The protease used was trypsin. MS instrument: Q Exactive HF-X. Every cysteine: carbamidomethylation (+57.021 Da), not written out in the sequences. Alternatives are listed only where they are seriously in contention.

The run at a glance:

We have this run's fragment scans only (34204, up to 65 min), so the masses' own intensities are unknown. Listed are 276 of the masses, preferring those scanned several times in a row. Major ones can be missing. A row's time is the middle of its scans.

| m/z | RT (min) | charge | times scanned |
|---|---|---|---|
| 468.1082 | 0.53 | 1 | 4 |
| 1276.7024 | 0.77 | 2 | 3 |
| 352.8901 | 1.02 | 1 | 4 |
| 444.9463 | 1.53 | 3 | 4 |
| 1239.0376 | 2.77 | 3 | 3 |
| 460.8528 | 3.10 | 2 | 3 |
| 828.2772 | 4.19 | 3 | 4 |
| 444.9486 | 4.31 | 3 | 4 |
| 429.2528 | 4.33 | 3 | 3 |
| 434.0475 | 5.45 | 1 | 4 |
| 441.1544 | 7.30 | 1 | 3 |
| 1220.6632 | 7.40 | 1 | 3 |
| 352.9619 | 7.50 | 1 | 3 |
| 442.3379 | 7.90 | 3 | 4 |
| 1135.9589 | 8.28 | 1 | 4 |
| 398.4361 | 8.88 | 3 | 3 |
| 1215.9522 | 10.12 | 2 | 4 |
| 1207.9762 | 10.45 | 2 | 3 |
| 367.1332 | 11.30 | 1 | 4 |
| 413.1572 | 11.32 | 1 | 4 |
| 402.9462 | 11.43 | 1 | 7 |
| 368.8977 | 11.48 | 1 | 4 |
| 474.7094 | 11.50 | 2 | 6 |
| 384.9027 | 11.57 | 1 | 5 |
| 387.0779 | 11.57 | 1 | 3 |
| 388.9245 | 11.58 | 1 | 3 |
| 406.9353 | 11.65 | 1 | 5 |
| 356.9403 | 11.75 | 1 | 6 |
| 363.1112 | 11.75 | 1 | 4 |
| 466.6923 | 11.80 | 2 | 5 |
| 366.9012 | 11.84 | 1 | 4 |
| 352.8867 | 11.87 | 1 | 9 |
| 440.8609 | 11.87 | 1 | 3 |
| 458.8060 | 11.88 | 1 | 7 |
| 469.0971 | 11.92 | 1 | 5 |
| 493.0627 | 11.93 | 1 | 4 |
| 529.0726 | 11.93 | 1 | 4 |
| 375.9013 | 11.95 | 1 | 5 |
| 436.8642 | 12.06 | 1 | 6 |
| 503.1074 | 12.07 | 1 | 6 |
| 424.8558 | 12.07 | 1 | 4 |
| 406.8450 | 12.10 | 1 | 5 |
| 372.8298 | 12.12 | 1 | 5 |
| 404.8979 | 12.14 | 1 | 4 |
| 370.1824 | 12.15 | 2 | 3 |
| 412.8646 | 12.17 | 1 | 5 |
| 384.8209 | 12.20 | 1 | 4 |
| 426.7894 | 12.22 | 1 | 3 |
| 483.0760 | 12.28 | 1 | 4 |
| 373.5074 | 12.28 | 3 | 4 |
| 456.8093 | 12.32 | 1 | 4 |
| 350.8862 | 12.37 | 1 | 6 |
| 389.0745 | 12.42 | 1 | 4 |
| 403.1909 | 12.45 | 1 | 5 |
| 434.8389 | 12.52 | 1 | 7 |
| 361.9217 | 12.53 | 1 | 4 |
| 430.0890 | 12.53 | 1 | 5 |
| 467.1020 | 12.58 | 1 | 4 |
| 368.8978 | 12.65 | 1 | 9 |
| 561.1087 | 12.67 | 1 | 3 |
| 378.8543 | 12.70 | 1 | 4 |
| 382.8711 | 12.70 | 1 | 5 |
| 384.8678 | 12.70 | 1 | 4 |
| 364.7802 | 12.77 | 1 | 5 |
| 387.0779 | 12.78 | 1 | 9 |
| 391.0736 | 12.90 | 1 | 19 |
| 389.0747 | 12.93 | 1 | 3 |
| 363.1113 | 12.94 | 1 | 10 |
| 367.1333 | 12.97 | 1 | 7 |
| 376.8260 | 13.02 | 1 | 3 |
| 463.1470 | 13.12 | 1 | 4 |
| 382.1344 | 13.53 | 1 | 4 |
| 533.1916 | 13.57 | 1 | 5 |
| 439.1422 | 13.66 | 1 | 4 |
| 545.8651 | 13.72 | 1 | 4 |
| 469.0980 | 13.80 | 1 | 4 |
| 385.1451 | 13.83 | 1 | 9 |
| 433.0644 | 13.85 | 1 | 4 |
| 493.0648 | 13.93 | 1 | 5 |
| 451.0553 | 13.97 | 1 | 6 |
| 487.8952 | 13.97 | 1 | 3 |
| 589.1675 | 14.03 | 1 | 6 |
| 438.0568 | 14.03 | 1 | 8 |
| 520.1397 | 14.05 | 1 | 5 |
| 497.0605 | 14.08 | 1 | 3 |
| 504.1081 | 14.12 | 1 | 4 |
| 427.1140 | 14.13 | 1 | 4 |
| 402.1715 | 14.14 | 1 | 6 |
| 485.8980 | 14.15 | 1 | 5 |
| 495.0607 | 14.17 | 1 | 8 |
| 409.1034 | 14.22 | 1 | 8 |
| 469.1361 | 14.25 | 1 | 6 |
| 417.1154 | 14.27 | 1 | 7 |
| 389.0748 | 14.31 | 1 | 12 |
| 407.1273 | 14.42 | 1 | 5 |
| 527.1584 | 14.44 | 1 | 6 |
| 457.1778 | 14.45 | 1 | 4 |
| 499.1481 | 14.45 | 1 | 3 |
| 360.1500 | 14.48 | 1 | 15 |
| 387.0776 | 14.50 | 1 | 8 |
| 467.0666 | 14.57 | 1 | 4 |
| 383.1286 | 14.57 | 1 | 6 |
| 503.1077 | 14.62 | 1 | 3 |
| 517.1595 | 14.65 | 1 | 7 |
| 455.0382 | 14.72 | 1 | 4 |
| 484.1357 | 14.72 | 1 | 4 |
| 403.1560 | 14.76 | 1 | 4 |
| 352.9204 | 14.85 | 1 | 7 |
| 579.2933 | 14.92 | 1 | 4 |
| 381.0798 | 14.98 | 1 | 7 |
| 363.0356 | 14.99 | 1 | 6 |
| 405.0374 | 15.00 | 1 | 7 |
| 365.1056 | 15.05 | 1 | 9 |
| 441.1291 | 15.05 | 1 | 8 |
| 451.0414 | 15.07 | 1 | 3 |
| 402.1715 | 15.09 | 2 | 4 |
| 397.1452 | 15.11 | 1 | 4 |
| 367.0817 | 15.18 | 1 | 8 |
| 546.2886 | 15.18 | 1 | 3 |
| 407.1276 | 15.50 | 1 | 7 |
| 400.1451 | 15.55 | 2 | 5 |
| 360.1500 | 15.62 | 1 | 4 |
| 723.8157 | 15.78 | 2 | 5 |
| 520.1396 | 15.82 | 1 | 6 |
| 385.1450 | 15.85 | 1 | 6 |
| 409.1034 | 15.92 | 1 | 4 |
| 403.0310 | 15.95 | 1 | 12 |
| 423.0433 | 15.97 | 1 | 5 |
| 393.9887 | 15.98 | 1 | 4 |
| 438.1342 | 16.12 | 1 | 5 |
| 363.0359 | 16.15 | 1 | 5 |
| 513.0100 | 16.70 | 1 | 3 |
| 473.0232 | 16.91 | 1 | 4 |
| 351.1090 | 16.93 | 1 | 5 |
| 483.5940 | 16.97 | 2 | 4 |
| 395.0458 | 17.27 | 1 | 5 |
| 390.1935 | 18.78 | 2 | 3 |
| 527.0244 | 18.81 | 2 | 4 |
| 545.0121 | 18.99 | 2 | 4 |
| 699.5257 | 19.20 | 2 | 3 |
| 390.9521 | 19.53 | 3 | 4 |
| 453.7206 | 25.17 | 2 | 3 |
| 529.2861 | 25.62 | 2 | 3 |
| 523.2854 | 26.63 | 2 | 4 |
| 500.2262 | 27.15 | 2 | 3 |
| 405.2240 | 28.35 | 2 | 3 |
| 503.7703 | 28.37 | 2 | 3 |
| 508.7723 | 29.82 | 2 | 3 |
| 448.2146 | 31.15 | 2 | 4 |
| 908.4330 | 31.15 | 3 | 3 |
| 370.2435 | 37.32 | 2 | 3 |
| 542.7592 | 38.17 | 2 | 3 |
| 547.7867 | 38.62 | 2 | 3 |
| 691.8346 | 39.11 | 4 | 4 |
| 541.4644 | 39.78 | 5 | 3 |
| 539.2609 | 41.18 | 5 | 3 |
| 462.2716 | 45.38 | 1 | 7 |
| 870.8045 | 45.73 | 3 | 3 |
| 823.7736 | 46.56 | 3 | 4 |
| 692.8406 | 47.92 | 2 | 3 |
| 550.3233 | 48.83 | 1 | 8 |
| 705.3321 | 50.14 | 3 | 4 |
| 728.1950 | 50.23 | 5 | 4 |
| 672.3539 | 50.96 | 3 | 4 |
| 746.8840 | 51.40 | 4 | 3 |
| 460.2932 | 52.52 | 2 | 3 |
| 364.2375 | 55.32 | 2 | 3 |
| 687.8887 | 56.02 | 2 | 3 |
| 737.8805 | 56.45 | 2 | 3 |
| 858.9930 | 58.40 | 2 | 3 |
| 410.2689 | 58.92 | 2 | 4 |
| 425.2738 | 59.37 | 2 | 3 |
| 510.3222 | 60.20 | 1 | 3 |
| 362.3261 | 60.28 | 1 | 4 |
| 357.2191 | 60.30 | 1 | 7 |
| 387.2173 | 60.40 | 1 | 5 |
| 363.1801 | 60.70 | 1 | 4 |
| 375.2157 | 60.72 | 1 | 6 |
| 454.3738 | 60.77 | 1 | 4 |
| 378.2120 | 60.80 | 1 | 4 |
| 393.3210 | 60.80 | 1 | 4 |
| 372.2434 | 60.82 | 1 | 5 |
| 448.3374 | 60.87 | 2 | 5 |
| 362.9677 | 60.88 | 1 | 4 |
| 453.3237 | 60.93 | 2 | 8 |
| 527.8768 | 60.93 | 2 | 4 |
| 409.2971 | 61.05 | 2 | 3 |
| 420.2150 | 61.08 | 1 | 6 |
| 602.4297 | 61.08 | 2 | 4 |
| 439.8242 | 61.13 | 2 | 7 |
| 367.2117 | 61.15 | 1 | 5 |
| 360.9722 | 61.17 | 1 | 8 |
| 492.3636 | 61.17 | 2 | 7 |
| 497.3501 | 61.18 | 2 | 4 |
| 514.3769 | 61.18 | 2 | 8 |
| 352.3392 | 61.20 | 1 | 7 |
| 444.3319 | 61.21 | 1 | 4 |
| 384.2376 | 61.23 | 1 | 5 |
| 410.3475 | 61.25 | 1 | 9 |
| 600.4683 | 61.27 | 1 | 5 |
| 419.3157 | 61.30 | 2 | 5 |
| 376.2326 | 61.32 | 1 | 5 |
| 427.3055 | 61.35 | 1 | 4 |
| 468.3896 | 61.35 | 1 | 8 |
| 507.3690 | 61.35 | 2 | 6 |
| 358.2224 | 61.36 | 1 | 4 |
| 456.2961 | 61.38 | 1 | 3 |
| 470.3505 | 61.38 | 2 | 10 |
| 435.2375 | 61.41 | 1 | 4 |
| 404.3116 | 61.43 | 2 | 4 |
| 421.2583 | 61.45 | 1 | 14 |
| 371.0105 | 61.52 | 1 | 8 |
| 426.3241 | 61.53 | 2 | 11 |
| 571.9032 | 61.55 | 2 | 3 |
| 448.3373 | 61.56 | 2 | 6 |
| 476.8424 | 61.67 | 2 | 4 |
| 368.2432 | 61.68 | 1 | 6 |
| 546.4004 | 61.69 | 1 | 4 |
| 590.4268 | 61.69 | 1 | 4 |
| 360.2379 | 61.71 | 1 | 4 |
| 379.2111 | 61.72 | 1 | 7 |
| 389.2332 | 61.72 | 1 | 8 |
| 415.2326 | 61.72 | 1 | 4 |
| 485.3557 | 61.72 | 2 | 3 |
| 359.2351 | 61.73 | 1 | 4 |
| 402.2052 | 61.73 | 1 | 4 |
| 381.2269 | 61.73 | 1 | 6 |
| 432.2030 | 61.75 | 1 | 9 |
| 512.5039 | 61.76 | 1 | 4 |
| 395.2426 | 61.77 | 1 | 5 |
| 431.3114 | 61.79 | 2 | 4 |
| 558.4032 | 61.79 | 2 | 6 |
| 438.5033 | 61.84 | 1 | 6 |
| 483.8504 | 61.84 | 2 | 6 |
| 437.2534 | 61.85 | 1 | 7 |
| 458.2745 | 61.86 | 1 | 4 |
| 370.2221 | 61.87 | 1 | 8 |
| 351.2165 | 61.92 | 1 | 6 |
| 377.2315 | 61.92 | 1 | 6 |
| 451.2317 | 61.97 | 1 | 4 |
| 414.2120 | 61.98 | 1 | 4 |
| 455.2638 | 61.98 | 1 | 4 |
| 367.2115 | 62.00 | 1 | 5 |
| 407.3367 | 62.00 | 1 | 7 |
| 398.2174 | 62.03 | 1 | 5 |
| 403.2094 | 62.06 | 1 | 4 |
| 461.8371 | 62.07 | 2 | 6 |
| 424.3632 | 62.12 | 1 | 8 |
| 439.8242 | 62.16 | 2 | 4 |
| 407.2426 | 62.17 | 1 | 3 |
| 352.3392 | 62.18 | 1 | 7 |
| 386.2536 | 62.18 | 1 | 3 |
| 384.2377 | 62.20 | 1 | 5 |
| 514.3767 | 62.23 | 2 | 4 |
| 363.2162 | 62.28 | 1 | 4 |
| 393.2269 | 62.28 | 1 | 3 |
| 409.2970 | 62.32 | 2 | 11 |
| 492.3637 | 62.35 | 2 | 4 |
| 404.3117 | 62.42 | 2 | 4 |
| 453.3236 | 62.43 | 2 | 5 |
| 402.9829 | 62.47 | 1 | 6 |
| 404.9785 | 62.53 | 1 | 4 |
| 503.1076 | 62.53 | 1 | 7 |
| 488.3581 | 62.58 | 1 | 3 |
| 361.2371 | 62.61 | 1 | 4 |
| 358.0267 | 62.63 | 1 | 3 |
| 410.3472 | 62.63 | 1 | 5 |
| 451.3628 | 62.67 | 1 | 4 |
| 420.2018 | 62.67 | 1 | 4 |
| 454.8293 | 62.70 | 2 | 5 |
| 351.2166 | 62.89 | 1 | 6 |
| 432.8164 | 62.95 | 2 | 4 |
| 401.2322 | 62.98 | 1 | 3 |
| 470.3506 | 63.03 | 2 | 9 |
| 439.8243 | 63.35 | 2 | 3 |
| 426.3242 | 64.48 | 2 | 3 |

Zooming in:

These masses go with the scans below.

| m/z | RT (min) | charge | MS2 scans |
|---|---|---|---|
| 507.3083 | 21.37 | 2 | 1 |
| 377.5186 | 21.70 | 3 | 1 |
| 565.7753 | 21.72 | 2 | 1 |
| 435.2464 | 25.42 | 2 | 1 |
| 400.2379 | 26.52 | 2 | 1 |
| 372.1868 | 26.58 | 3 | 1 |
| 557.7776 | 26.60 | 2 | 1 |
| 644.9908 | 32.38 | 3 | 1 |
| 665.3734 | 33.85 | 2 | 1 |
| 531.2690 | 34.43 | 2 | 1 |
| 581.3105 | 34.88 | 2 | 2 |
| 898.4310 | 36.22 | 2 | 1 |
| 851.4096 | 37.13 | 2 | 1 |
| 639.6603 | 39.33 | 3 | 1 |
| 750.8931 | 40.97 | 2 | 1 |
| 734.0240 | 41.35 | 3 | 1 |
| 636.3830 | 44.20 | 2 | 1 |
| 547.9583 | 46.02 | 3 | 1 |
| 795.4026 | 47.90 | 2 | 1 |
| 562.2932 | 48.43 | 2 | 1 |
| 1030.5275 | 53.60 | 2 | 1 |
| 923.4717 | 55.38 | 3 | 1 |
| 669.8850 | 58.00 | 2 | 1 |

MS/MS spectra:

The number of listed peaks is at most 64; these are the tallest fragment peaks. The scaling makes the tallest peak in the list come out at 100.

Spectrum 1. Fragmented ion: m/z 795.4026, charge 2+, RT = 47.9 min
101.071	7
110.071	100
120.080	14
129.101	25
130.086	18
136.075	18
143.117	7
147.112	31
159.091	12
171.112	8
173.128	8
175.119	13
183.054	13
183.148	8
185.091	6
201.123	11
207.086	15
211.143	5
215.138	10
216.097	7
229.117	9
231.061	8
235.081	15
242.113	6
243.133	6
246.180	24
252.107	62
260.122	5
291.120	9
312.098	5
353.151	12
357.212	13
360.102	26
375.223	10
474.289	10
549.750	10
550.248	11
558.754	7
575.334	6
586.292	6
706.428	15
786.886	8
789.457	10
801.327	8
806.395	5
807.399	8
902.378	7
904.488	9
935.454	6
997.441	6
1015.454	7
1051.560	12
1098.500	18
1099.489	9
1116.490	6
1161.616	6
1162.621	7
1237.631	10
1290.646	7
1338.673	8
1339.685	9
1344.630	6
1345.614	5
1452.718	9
Marked peaks: {"y1": 147.112, "y2": 246.180, "y3": 375.223, "y4": 474.289, "y5": 575.334, "y7": 789.457, "y8": 904.488, "y9": 1051.560, "y10": 1237.631, "y11": 1338.673, "y12": 1452.718, "b2": 252.107, "b3": 353.151, "b6": 801.327, "b7": 902.378, "b8": 1015.454, "b9": 1116.490, "b9^2+": 558.754, "b11": 1344.630, "y1-18": 129.101, "y1-17": 130.086, "y3-18": 357.212, "b2-17": 235.081, "b8-18": 997.441, "b9-18": 1098.500, "b9-17": 1099.489, "b9-18^2+": 549.750, "b9-17^2+": 550.248, "prec-17^2+": 786.886, "TV-28 internal": 173.128, "TV internal": 201.123, "TL internal": 215.138, "NT internal": 216.097, "VE internal": 229.117, "Imm-H": 110.071, "Imm-F": 120.080, "Imm-W": 159.091, "y11 isotope": 1339.685}
Match: HNTWFDTLTVEVK (high)

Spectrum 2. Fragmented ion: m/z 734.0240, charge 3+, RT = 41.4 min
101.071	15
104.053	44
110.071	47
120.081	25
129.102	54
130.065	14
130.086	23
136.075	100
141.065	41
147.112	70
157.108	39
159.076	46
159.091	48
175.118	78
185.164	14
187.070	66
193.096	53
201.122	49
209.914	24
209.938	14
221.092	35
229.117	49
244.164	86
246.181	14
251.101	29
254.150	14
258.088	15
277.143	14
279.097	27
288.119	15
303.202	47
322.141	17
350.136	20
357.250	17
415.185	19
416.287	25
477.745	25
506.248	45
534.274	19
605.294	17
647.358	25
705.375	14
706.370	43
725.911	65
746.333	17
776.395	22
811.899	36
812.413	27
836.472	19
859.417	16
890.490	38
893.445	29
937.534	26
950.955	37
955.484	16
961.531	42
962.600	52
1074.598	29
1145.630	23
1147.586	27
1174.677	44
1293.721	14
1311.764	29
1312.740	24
Marked peaks: {"y1": 147.112, "y2": 246.181, "y3": 303.202, "y4": 416.287, "y9": 937.534, "y10": 1074.598, "y11": 1145.630, "y14^2+": 776.395, "y15^2+": 811.899, "y16^2+": 893.445, "y17^2+": 950.955, "b2": 187.070, "b4": 415.185, "y1-18": 129.102, "y1-17": 130.086, "a2": 159.076, "TYG internal": 322.141, "DYA internal": 350.136, "Imm-H": 110.071, "Imm-Y": 136.075}
Match: ADIDYANYEAHTTYGVIGVK (high)
Likely also present: RHPDYSVVLLLR, 2+, precursor 734.42. Ions: y1 175.118, b4 506.248, y8 962.600, y10 1174.677, b11 1293.721

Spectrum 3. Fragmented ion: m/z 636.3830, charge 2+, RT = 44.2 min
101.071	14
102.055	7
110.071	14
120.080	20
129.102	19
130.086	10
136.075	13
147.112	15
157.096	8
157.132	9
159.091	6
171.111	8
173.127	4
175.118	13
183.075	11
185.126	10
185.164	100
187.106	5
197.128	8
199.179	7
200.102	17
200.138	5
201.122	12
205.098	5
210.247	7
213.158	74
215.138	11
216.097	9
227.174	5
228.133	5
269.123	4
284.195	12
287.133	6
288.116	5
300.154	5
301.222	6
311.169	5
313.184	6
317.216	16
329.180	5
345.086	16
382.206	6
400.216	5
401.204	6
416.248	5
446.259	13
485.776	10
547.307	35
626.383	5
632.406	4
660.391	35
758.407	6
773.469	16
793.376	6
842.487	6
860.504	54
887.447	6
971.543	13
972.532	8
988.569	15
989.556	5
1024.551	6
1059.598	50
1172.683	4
Marked peaks: {"y1": 147.112, "y3": 317.216, "y4": 446.259, "y5": 547.307, "y6": 660.391, "y7": 773.469, "y8": 860.504, "y9": 988.569, "y10": 1059.598, "y11": 1172.683, "b2": 213.158, "b3": 284.195, "y1-18": 129.102, "y1-17": 130.086, "y8-18": 842.487, "y9-17": 971.543, "y9-18^2+": 485.776, "a2": 185.164, "LA-28 internal": 157.132, "GL internal": 171.111, "SI-28 internal": 173.127, "LA internal": 185.126, "IT-18 internal": 197.128, "II-28 internal": 199.179, "AQ internal": 200.102, "SI internal": 201.122, "IT internal": 215.138, "QS internal": 216.097, "II internal": 227.174, "AQS-18 internal": 269.123, "AQS internal": 287.133, "TEG internal": 288.116, "EGL internal": 300.154, "QSI-18 internal": 311.169, "LAQ internal": 313.184, "QSI internal": 329.180, "LAQS internal": 400.216, "ITEG internal": 401.204, "Imm-Q": 101.071, "Imm-E": 102.055}
Match: VLAQSIITEGLK (high)

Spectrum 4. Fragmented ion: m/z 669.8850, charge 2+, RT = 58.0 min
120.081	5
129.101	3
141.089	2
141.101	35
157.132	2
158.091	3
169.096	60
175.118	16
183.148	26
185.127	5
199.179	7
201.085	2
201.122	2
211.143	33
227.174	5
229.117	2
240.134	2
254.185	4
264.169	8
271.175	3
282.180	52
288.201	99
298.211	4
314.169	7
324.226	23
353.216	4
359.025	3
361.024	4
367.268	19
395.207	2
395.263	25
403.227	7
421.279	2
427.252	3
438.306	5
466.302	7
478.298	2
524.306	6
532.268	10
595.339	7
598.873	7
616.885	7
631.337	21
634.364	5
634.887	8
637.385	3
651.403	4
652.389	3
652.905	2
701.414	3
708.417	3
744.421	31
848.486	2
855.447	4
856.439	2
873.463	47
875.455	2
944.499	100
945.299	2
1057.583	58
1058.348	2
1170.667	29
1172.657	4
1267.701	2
Marked peaks: {"y1": 175.118, "y2": 288.201, "y3": 403.227, "y4": 532.268, "y5": 631.337, "y6": 744.421, "y7": 873.463, "y8": 944.499, "y9": 1057.583, "y10": 1170.667, "y11^2+": 634.364, "b2": 169.096, "b3": 282.180, "b4": 395.263, "b5": 466.302, "b6": 595.339, "y1-17": 158.091, "y2-17": 271.175, "y7-18": 855.447, "y7-17": 856.439, "b3-18": 264.169, "a2": 141.101, "a3": 254.185, "a4": 367.268, "a5": 438.306, "LA-28 internal": 157.132, "PL-28 internal": 183.148, "LA internal": 185.127, "LL-28 internal": 199.179, "AE internal": 201.085, "VE-28 internal": 201.122, "PL internal": 211.143, "LL internal": 227.174, "VE internal": 229.117, "LLA internal": 298.211, "LAE internal": 314.169, "PLL internal": 324.226, "LLAE internal": 427.252, "PLLAE internal": 524.306, "PLLAEL internal": 637.385}
Match: APLLAELVEDIR (high)

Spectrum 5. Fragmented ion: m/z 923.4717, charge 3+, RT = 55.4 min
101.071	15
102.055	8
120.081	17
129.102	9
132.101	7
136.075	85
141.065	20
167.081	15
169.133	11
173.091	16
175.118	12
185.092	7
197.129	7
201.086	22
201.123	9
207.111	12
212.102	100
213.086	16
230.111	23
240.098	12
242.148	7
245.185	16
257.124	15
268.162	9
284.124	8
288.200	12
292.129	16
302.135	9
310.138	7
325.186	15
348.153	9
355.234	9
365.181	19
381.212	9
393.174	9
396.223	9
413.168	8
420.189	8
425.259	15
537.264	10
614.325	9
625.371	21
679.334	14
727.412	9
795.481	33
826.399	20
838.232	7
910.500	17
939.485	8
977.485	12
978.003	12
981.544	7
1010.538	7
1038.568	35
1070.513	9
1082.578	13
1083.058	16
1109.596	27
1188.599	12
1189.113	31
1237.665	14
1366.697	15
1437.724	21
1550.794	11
Marked peaks: {"y1": 175.118, "y2": 288.200, "y3": 425.259, "y5": 625.371, "y7": 795.481, "y8": 910.500, "y9": 981.544, "y10": 1038.568, "y11": 1109.596, "y12": 1237.665, "y13": 1366.697, "y14": 1437.724, "y15": 1550.794, "y21^2+": 1082.578, "y23^2+": 1188.599, "b2": 230.111, "b3": 393.174, "b2-18": 212.102, "b2-17": 213.086, "a3": 365.181, "PV-28 internal": 169.133, "AE-28 internal": 173.091, "PV internal": 197.129, "AE internal": 201.086, "TV internal": 201.123, "QAG internal": 257.124, "QY internal": 292.129, "PDP internal": 310.138, "PVQ internal": 325.186, "PVQA internal": 396.223, "PDPVQ internal": 537.264, "PVQAAF internal": 614.325, "Imm-Q": 101.071, "Imm-E": 102.055, "Imm-F": 120.081, "Imm-Y": 136.075}
Match: TQYPDPVQAAFIAEQAGADGITVHLR (high)

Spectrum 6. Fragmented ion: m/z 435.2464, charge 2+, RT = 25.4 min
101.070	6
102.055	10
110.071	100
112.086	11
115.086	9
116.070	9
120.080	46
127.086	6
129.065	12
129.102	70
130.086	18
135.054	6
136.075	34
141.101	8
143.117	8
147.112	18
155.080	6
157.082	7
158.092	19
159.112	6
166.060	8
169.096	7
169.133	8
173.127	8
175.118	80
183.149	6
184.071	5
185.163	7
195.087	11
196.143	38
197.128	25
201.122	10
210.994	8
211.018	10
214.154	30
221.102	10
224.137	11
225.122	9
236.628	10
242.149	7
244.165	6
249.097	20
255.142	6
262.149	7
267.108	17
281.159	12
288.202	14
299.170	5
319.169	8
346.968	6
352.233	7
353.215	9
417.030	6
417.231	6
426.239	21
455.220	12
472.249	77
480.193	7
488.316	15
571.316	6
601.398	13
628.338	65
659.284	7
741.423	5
Marked peaks: {"y1": 175.118, "y4": 472.249, "y4^2+": 236.628, "y5": 571.316, "y6": 628.338, "y7": 741.423, "b2": 242.149, "b3": 299.170, "y1-17": 158.092, "y4-17": 455.220, "b2-18": 224.137, "b2-17": 225.122, "b3-18": 281.159, "a1": 101.070, "a2": 214.154, "prec-18^2+": 426.239, "Imm-E": 102.055, "Imm-R-17": 112.086}
Match: QIGVPAER (high)

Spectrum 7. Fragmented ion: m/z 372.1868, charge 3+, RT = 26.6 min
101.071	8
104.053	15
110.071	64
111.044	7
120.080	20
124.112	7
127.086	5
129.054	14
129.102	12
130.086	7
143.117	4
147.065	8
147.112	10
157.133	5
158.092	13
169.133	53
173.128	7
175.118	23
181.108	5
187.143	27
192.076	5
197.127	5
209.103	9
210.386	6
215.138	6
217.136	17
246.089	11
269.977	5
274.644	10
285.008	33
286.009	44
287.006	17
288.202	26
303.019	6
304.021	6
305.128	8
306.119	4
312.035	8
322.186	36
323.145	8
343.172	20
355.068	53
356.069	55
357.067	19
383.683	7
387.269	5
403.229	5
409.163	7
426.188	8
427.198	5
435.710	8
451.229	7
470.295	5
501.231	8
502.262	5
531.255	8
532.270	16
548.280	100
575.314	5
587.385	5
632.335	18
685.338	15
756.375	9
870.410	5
Marked peaks: {"y1": 175.118, "y2": 322.186, "y3": 451.229, "y4": 548.280, "y4^2+": 274.644, "y5": 685.338, "y5^2+": 343.172, "y6": 756.375, "y7": 870.410, "y7^2+": 435.710, "y8^2+": 501.231, "y1-17": 158.092, "y4-17": 531.255, "y7-17^2+": 427.198, "a2": 217.136, "NAH internal": 323.145, "Imm-M": 104.053, "Imm-H": 110.071, "Imm-F": 120.080}
Match: LMNAHPEFR (high)

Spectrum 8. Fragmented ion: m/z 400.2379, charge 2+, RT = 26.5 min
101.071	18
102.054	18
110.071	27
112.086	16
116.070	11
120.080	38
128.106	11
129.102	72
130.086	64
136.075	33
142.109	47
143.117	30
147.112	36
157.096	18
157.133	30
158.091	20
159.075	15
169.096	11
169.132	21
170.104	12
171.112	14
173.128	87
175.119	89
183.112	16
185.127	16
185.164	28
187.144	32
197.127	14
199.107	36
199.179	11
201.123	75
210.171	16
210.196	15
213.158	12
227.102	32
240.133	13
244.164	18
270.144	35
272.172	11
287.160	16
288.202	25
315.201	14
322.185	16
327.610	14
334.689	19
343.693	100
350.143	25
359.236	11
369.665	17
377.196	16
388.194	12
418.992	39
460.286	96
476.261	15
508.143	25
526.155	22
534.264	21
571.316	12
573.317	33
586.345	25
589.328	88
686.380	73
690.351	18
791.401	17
Marked peaks: {"y1": 175.119, "y2": 288.202, "y3": 359.236, "y4": 460.286, "y5": 589.328, "y6": 686.380, "y6^2+": 343.693, "y1-17": 158.091, "y5-18": 571.316, "y6-18^2+": 334.689, "Imm-E": 102.054, "Imm-R-17": 112.086}
Match: IPETALR (high)

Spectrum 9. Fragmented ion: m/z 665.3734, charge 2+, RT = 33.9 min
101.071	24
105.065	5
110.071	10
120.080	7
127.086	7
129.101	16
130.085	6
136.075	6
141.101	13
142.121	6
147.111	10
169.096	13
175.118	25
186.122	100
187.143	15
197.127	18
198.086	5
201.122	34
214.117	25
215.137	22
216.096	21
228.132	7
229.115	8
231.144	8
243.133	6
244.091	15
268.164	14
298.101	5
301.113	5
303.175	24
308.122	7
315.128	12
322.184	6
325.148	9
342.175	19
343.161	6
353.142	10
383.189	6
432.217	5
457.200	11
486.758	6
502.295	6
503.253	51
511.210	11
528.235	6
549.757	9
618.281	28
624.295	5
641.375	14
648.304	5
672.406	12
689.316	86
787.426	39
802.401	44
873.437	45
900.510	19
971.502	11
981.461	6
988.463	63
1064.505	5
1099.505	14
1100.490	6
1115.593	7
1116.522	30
Marked peaks: {"y1": 147.111, "y5": 502.295, "y7": 672.406, "y8": 787.426, "y9": 900.510, "y11": 1115.593, "b2": 215.137, "y1-18": 129.101, "y1-17": 130.085, "b2-18": 197.127, "a2": 187.143, "Imm-Q": 101.071}
Match: LTSQIN(deam)GLGQAVK (fairly high)

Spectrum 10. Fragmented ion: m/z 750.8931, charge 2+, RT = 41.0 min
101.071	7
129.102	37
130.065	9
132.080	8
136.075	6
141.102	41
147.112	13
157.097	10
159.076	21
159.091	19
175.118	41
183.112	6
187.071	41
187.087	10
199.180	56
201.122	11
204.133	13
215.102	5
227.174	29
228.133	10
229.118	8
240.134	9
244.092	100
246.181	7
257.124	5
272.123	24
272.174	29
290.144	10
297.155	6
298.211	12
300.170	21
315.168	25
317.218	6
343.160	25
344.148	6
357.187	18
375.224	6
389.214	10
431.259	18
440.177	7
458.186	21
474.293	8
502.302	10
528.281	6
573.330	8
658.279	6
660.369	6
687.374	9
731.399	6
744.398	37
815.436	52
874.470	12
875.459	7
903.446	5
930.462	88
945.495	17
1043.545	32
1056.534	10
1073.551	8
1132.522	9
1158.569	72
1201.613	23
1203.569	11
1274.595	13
Marked peaks: {"y1": 147.112, "y2": 204.133, "y3": 317.218, "y4": 431.259, "y9": 945.495, "y10": 1073.551, "y12": 1201.613, "b2": 300.170, "b3": 357.187, "y1-18": 129.102, "y10-17": 1056.534, "y10-18^2+": 528.281, "a2": 272.174, "Imm-Q": 101.071, "Imm-W": 159.091}
Match: LWGAQASNEINLGK (high)

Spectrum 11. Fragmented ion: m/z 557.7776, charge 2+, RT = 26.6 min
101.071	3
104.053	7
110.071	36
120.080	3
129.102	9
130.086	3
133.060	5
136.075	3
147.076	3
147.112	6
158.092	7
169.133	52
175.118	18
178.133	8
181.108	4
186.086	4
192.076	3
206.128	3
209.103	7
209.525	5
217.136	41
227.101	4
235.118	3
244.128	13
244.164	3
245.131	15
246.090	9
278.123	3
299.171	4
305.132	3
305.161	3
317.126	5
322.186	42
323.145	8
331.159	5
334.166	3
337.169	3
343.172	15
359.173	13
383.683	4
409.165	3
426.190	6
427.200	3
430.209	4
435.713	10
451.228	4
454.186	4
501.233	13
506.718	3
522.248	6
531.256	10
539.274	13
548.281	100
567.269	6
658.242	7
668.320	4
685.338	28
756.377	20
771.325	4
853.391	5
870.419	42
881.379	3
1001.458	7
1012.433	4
The same neutral mass as scan 7, at another charge and at about the same time. Recurring here: that scan's y3, y4, y5, y5^2+, y6, y7, y7^2+ and y8^2+.
Marked peaks: {"y1": 175.118, "y2": 322.186, "y3": 451.228, "y4": 548.281, "y5": 685.338, "y5^2+": 343.172, "y6": 756.377, "y7": 870.419, "y7^2+": 435.713, "y8": 1001.458, "y8^2+": 501.233, "b2": 245.131, "b3": 359.173, "b4": 430.209, "b5": 567.269, "y1-17": 158.092, "y2-17": 305.161, "y4-17": 531.256, "y5-18^2+": 334.166, "y7-17": 853.391, "y7-17^2+": 427.200, "a2": 217.136, "a5": 539.274, "AH-28 internal": 181.108, "NA internal": 186.086, "AH internal": 209.103, "PE internal": 227.101, "HP internal": 235.118, "MN internal": 246.090, "MNA internal": 317.126, "NAH internal": 323.145, "MNAH internal": 454.186, "Imm-M": 104.053, "Imm-H": 110.071, "Imm-F": 120.080}
Match: LMNAHPEFR (high)

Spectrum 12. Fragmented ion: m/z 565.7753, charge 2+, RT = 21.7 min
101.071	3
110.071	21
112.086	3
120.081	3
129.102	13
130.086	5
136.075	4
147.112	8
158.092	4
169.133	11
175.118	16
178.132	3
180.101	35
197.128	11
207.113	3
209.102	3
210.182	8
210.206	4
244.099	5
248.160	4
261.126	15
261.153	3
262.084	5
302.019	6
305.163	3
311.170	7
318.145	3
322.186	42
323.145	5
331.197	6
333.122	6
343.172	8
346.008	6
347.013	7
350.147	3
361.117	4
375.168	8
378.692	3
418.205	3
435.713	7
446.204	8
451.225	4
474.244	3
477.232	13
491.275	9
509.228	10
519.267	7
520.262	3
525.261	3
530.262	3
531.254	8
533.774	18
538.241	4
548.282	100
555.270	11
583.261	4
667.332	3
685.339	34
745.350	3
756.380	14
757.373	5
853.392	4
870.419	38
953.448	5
Against scan 11, the neutral mass is about 16.00 Da heavier. The peaks in common include that scan's y2, y3, y4, y5, y5^2+, y6, y7 and y7^2+. Shifted by that mass, divided by the ion's charge: that scan's b2 to 261.126, b3 to 375.168, b4 to 446.204, b5 to 583.261, y8^2+ to 509.228.
Marked peaks: {"y1": 175.118, "y2": 322.186, "y3": 451.225, "y4": 548.282, "y5": 685.339, "y5^2+": 343.172, "y6": 756.380, "y6^2+": 378.692, "y7": 870.419, "y7^2+": 435.713, "y8^2+": 509.228, "b2": 261.126, "b3": 375.168, "b4": 446.204, "b5": 583.261, "y1-17": 158.092, "y2-17": 305.163, "y4-18": 530.262, "y4-17": 531.254, "y5-18": 667.332, "y7-17": 853.392, "y8-64": 953.448, "y8-64^2+": 477.232, "b2-64": 197.128, "b3-64": 311.170, "b5-64": 519.267, "a5": 555.270, "prec-64^2+": 533.774, "AH internal": 209.102, "M(ox)N internal": 262.084, "NAH internal": 323.145, "M(ox)NA internal": 333.122, "Imm-H": 110.071, "Imm-R-17": 112.086, "Imm-F": 120.081}
Match: LM(ox)NAHPEFR (high)

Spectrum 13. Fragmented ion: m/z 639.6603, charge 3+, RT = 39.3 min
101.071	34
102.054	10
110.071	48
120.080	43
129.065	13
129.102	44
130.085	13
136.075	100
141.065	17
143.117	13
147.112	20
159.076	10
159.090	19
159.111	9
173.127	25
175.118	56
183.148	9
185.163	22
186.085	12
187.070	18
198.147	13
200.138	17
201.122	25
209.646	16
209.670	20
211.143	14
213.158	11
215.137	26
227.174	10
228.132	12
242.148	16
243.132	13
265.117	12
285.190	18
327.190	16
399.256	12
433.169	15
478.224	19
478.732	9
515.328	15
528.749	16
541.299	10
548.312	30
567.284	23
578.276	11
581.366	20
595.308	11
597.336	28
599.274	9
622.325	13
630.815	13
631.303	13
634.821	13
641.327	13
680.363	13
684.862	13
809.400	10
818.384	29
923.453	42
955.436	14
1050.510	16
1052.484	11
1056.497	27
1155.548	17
Marked peaks: {"y1": 175.118, "y7": 818.384, "y8": 955.436, "y8^2+": 478.224, "y9": 1056.497, "y9^2+": 528.749, "y10": 1155.548, "y10^2+": 578.276, "y11^2+": 634.821, "y16^2+": 923.453, "b2": 187.070, "b4-18": 433.169, "b6-18": 631.303, "a2": 159.076, "Imm-Q": 101.071, "Imm-H": 110.071, "Imm-Y": 136.075}
Match: ADYTVVIVTHNMQQAAR (high)

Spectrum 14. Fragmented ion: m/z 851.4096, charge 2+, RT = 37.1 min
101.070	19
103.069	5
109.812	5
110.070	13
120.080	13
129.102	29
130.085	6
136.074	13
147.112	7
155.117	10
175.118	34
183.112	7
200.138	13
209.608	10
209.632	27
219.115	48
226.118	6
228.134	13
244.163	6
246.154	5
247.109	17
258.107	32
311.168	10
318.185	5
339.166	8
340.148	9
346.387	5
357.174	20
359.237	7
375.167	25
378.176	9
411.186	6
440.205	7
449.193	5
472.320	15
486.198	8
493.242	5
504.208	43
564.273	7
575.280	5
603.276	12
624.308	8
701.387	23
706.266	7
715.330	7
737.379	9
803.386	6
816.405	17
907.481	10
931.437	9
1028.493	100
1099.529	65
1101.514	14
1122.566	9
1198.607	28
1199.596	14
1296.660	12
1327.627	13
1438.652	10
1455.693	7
Marked peaks: {"y1": 175.118, "y2": 246.154, "y3": 359.237, "y4": 472.320, "y6": 701.387, "y8": 931.437, "y9": 1028.493, "y10": 1099.529, "y11": 1198.607, "y12": 1327.627, "y13": 1455.693, "b2": 247.109, "b3": 375.167, "b4": 504.208, "b5": 603.276, "b2-64": 183.112, "b3-64": 311.168, "b4-18": 486.198, "b13-18": 1438.652, "a2": 219.115, "a5": 575.280, "VQ-28 internal": 200.138, "VQ internal": 228.134, "QE internal": 258.107, "VQE-18 internal": 339.166, "VQE internal": 357.174, "Imm-Q": 101.070}
Match: M(ox)VQEVAPDDNDLLAR (high)

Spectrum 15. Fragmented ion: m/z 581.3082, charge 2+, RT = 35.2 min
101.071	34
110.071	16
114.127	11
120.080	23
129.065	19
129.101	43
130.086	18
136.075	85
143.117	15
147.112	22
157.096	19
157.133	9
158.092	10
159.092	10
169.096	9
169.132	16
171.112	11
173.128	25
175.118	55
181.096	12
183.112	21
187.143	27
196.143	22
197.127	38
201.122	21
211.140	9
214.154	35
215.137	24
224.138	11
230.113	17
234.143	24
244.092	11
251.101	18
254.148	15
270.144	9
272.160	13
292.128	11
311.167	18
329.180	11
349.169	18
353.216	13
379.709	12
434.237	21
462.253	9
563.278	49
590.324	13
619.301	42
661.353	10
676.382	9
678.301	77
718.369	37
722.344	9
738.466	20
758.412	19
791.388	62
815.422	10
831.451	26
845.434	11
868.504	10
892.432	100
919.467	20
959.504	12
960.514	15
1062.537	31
Marked peaks: {"y1": 175.118, "y4": 434.237, "y5": 563.278, "y6": 678.301, "y7": 791.388, "y8": 892.432, "y10": 1062.537, "b2": 157.096, "y1-17": 158.092, "b4-18": 353.216, "a2": 129.101, "GIT-18 internal": 254.148, "GIT internal": 272.160}
Match: VGITLDEATSR (high)

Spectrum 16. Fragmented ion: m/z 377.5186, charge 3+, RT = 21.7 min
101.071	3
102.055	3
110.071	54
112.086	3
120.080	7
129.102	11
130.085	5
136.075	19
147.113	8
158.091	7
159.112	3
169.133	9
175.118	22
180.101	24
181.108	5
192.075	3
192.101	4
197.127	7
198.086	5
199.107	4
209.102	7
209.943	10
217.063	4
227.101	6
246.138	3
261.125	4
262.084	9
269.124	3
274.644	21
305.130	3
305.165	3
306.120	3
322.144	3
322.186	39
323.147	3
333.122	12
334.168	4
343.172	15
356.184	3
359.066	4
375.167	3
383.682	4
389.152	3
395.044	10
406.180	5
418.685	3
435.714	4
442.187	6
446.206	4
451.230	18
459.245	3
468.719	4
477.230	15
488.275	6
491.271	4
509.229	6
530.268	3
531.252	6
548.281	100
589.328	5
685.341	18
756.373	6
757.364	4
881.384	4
The same neutral mass as scan 12, in a different charge state and at about the same time. The peaks in common include that scan's y2, y3, y4, y5, y5^2+, y6, y7^2+ and y8^2+.
Marked peaks: {"y1": 175.118, "y2": 322.186, "y3": 451.230, "y4": 548.281, "y4^2+": 274.644, "y5": 685.341, "y5^2+": 343.172, "y6": 756.373, "y7^2+": 435.714, "y8^2+": 509.229, "b2": 261.125, "b3": 375.167, "b4": 446.206, "y1-17": 158.091, "y2-17": 305.165, "y4-18": 530.268, "y4-17": 531.252, "y5-18^2+": 334.168, "y8-64^2+": 477.230, "b2-64": 197.127, "prec-64^3+": 356.184, "AH-28 internal": 181.108, "PE-28 internal": 199.107, "AH internal": 209.102, "PE internal": 227.101, "M(ox)N internal": 262.084, "NAH internal": 323.147, "M(ox)NA internal": 333.122, "Imm-E": 102.055, "Imm-H": 110.071, "Imm-R-17": 112.086, "Imm-F": 120.080}
Match: LM(ox)NAHPEFR (high)

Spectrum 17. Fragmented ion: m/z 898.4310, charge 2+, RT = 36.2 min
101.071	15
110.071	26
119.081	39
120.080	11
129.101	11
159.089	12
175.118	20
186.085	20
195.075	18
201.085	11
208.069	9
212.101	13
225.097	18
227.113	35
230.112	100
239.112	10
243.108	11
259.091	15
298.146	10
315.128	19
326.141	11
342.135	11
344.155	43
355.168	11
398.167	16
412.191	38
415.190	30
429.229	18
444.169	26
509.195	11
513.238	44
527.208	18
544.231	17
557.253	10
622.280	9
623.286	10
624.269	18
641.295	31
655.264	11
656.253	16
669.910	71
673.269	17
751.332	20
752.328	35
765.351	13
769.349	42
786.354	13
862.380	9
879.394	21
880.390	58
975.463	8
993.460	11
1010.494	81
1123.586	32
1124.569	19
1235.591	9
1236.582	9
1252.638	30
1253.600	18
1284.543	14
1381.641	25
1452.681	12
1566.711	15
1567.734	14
Marked peaks: {"y2": 227.113, "y3": 298.146, "y4": 355.168, "y5": 412.191, "y6": 513.238, "y7": 641.295, "y8": 769.349, "y10": 1010.494, "y11": 1123.586, "y12": 1252.638, "y13": 1381.641, "y14": 1452.681, "b2": 230.112, "b3": 344.155, "b4": 415.190, "b5": 544.231, "b6": 673.269, "b7": 786.354, "y7-18": 623.286, "y7-17": 624.269, "y8-18": 751.332, "y8-17": 752.328, "y9-18": 879.394, "y9-17": 880.390, "y10-17": 993.460, "y12-17": 1235.591, "b2-18": 212.101, "b3-18": 326.141, "b4-17": 398.167, "b5-17": 527.208, "b6-18": 655.264, "b6-17": 656.253, "NA internal": 186.085, "AE internal": 201.085, "QN internal": 243.108, "EE internal": 259.091, "NAE internal": 315.128, "NAEE internal": 444.169, "Imm-Q": 101.071, "Imm-H": 110.071}
Match: TQNAEEIIQQQTGGAHA (high)

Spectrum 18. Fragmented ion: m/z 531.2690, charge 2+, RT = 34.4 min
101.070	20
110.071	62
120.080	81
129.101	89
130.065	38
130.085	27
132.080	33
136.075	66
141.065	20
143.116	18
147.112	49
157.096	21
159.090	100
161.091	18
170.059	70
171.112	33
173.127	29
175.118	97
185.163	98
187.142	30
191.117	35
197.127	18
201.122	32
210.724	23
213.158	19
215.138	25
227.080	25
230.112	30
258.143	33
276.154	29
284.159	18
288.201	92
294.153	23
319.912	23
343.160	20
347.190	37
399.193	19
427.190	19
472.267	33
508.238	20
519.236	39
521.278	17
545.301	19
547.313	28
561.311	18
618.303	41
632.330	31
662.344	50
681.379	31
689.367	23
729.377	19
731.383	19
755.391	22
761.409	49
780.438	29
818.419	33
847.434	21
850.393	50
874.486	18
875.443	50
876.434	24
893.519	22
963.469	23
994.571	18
Marked peaks: {"y1": 147.112, "y2": 276.154, "y3": 347.190, "y5": 519.236, "y6": 618.303, "y7": 731.383, "y8": 818.419, "y9": 875.443, "y1-18": 129.101, "y1-17": 130.085, "y2-18": 258.143, "VGDA internal": 343.160, "Imm-W": 159.090}
Match: WGSIVGDAEK (high)

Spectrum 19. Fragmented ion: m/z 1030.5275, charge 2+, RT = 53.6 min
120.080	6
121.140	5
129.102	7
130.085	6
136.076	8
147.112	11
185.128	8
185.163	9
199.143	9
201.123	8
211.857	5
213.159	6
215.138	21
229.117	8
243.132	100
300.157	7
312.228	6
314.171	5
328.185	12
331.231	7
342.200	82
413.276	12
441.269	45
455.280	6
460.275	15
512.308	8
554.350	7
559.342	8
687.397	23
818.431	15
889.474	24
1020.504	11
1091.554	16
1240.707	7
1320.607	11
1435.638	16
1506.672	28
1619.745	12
Marked peaks: {"y1": 147.112, "y3": 331.231, "y4": 460.275, "y5": 559.342, "y7": 687.397, "y8": 818.431, "y9": 889.474, "y10": 1020.504, "y11": 1091.554, "y13": 1320.607, "y14": 1435.638, "y15": 1506.672, "y16": 1619.745, "b2": 243.132, "b3": 342.200, "b4": 441.269, "b5": 554.350, "y1-18": 129.102, "y1-17": 130.085, "a2": 215.138, "IA internal": 185.128, "VI-28 internal": 185.163, "VV internal": 199.143, "EV-28 internal": 201.123, "VI internal": 213.159, "EV internal": 229.117, "VVI internal": 312.228, "EAL internal": 314.171, "EVV internal": 328.185}
Match: IEVVIAN(deam)NDAMAMGAVEALK (fairly high); or IEVVIANN(deam)DAMAMGAVEALK (very low)

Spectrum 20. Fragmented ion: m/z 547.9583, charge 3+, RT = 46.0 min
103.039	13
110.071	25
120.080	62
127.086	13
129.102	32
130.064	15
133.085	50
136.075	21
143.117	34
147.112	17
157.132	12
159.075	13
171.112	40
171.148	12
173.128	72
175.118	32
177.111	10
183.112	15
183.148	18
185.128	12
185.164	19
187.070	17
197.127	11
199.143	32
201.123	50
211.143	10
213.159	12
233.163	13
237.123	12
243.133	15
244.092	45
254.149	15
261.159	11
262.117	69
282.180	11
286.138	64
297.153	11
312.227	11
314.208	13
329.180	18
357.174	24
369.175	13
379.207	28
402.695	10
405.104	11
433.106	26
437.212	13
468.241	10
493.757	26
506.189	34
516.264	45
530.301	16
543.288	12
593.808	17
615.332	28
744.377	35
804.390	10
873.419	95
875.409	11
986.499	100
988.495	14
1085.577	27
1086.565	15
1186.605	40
Marked peaks: {"y1": 175.118, "y3": 379.207, "y4": 516.264, "y5": 615.332, "y6": 744.377, "y7": 873.419, "y7^2+": 437.212, "y8": 986.499, "y8^2+": 493.757, "y9": 1085.577, "y9^2+": 543.288, "y10": 1186.605, "y10^2+": 593.808, "b2": 171.112, "b3": 286.138, "b4": 357.174, "a2": 143.117, "a4": 329.180, "DA-28 internal": 159.075, "VT-28 internal": 173.128, "VT-18 internal": 183.112, "VI-28 internal": 185.164, "DA internal": 187.070, "VT internal": 201.123, "VI internal": 213.159, "IE internal": 243.133, "GDA internal": 244.092, "TVI internal": 314.208, "Imm-H": 110.071, "Imm-F": 120.080}
Match: LGDAVTVIEEVHGFR (high)

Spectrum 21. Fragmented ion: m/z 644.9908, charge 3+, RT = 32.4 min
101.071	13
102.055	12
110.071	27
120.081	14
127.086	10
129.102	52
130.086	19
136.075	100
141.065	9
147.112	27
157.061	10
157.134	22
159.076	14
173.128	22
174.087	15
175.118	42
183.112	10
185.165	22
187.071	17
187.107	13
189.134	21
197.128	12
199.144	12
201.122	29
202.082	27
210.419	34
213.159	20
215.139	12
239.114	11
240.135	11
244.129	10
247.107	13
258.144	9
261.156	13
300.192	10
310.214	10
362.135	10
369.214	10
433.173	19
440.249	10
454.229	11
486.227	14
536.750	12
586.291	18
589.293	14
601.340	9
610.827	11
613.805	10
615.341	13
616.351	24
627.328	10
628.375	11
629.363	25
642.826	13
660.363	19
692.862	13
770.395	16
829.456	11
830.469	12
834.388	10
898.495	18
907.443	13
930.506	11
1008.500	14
Against scan 13, this peptide measures about 15.99 Da heavier. Shared peaks include that scan's b2 and y1. Moved by the same mass, divided by the ion's charge: scan 13's y7 to 834.388, y8^2+ to 486.227, y9^2+ to 536.750, y11^2+ to 642.826.
Marked peaks: {"y1": 175.118, "y7": 834.388, "y8^2+": 486.227, "y9^2+": 536.750, "y11^2+": 642.826, "b2": 187.071, "y7-64": 770.395, "y8-64": 907.443, "y8-64^2+": 454.229, "y9-64": 1008.500, "y11-64^2+": 610.827, "b4-18": 433.173, "a2": 159.076, "TVV internal": 300.192, "Imm-Q": 101.071, "Imm-H": 110.071, "Imm-Y": 136.075}
Match: ADYTVVIVTHNM(ox)QQAAR (fairly high)

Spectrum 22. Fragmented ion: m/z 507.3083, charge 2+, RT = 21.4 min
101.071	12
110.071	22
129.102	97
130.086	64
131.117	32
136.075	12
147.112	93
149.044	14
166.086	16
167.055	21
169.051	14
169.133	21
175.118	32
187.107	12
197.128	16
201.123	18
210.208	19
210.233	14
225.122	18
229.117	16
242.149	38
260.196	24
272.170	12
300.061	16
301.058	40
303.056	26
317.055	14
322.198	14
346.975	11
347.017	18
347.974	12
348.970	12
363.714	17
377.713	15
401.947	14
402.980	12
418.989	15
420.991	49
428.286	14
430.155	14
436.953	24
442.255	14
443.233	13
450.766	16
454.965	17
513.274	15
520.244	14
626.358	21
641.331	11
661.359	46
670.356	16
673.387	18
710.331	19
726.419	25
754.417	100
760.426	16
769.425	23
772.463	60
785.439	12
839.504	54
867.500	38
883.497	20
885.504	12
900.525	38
Marked peaks: none
Match: no reliable match

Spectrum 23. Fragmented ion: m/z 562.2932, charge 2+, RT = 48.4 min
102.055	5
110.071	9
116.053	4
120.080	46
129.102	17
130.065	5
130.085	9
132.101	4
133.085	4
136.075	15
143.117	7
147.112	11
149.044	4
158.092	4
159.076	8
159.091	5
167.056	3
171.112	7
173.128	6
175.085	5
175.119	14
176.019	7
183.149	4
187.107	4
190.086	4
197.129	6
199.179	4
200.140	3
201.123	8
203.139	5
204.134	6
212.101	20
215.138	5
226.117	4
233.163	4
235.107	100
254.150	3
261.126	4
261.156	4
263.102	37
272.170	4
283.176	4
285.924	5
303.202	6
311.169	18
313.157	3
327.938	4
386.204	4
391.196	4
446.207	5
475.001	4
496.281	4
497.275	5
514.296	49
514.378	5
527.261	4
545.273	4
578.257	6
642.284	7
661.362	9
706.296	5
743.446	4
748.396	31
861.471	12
Marked peaks: {"y1": 147.112, "y2": 204.134, "y3": 303.202, "y5": 514.296, "y6": 661.362, "y7": 748.396, "y8": 861.471, "b2": 263.102, "y1-18": 129.102, "y1-17": 130.085, "y2-17": 187.107, "y5-17": 497.275, "a2": 235.107, "IS-28 internal": 173.128, "IS internal": 201.123, "PN internal": 212.101, "FI-28 internal": 233.163, "FI internal": 261.156, "PNV internal": 311.169, "Imm-F": 120.080}
Match: DFISFPNVGK (high)

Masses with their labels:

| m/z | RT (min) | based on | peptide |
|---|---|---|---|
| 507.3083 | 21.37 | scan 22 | unlabelled |
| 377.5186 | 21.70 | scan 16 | LM(ox)NAHPEFR |
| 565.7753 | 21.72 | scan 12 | LM(ox)NAHPEFR |
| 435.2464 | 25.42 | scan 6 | QIGVPAER |
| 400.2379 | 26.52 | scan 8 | IPETALR |
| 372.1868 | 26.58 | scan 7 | LMNAHPEFR |
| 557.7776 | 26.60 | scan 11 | LMNAHPEFR |
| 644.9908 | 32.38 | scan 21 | ADYTVVIVTHNM(ox)QQAAR |
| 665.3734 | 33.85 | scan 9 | LTSQIN(deam)GLGQAVK |
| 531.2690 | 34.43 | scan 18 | WGSIVGDAEK |
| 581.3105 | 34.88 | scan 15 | VGITLDEATSR |
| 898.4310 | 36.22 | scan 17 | TQNAEEIIQQQTGGAHA |
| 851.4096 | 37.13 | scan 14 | M(ox)VQEVAPDDNDLLAR |
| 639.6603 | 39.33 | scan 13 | ADYTVVIVTHNMQQAAR |
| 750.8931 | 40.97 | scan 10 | LWGAQASNEINLGK |
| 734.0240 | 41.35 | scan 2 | ADIDYANYEAHTTYGVIGVK |
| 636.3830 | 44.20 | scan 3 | VLAQSIITEGLK |
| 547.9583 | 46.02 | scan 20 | LGDAVTVIEEVHGFR |
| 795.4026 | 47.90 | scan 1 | HNTWFDTLTVEVK |
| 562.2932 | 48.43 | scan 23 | DFISFPNVGK |
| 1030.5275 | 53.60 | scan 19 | IEVVIAN(deam)NDAMAMGAVEALK (site uncertain) |
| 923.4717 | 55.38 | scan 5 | TQYPDPVQAAFIAEQAGADGITVHLR |
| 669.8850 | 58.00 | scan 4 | APLLAELVEDIR |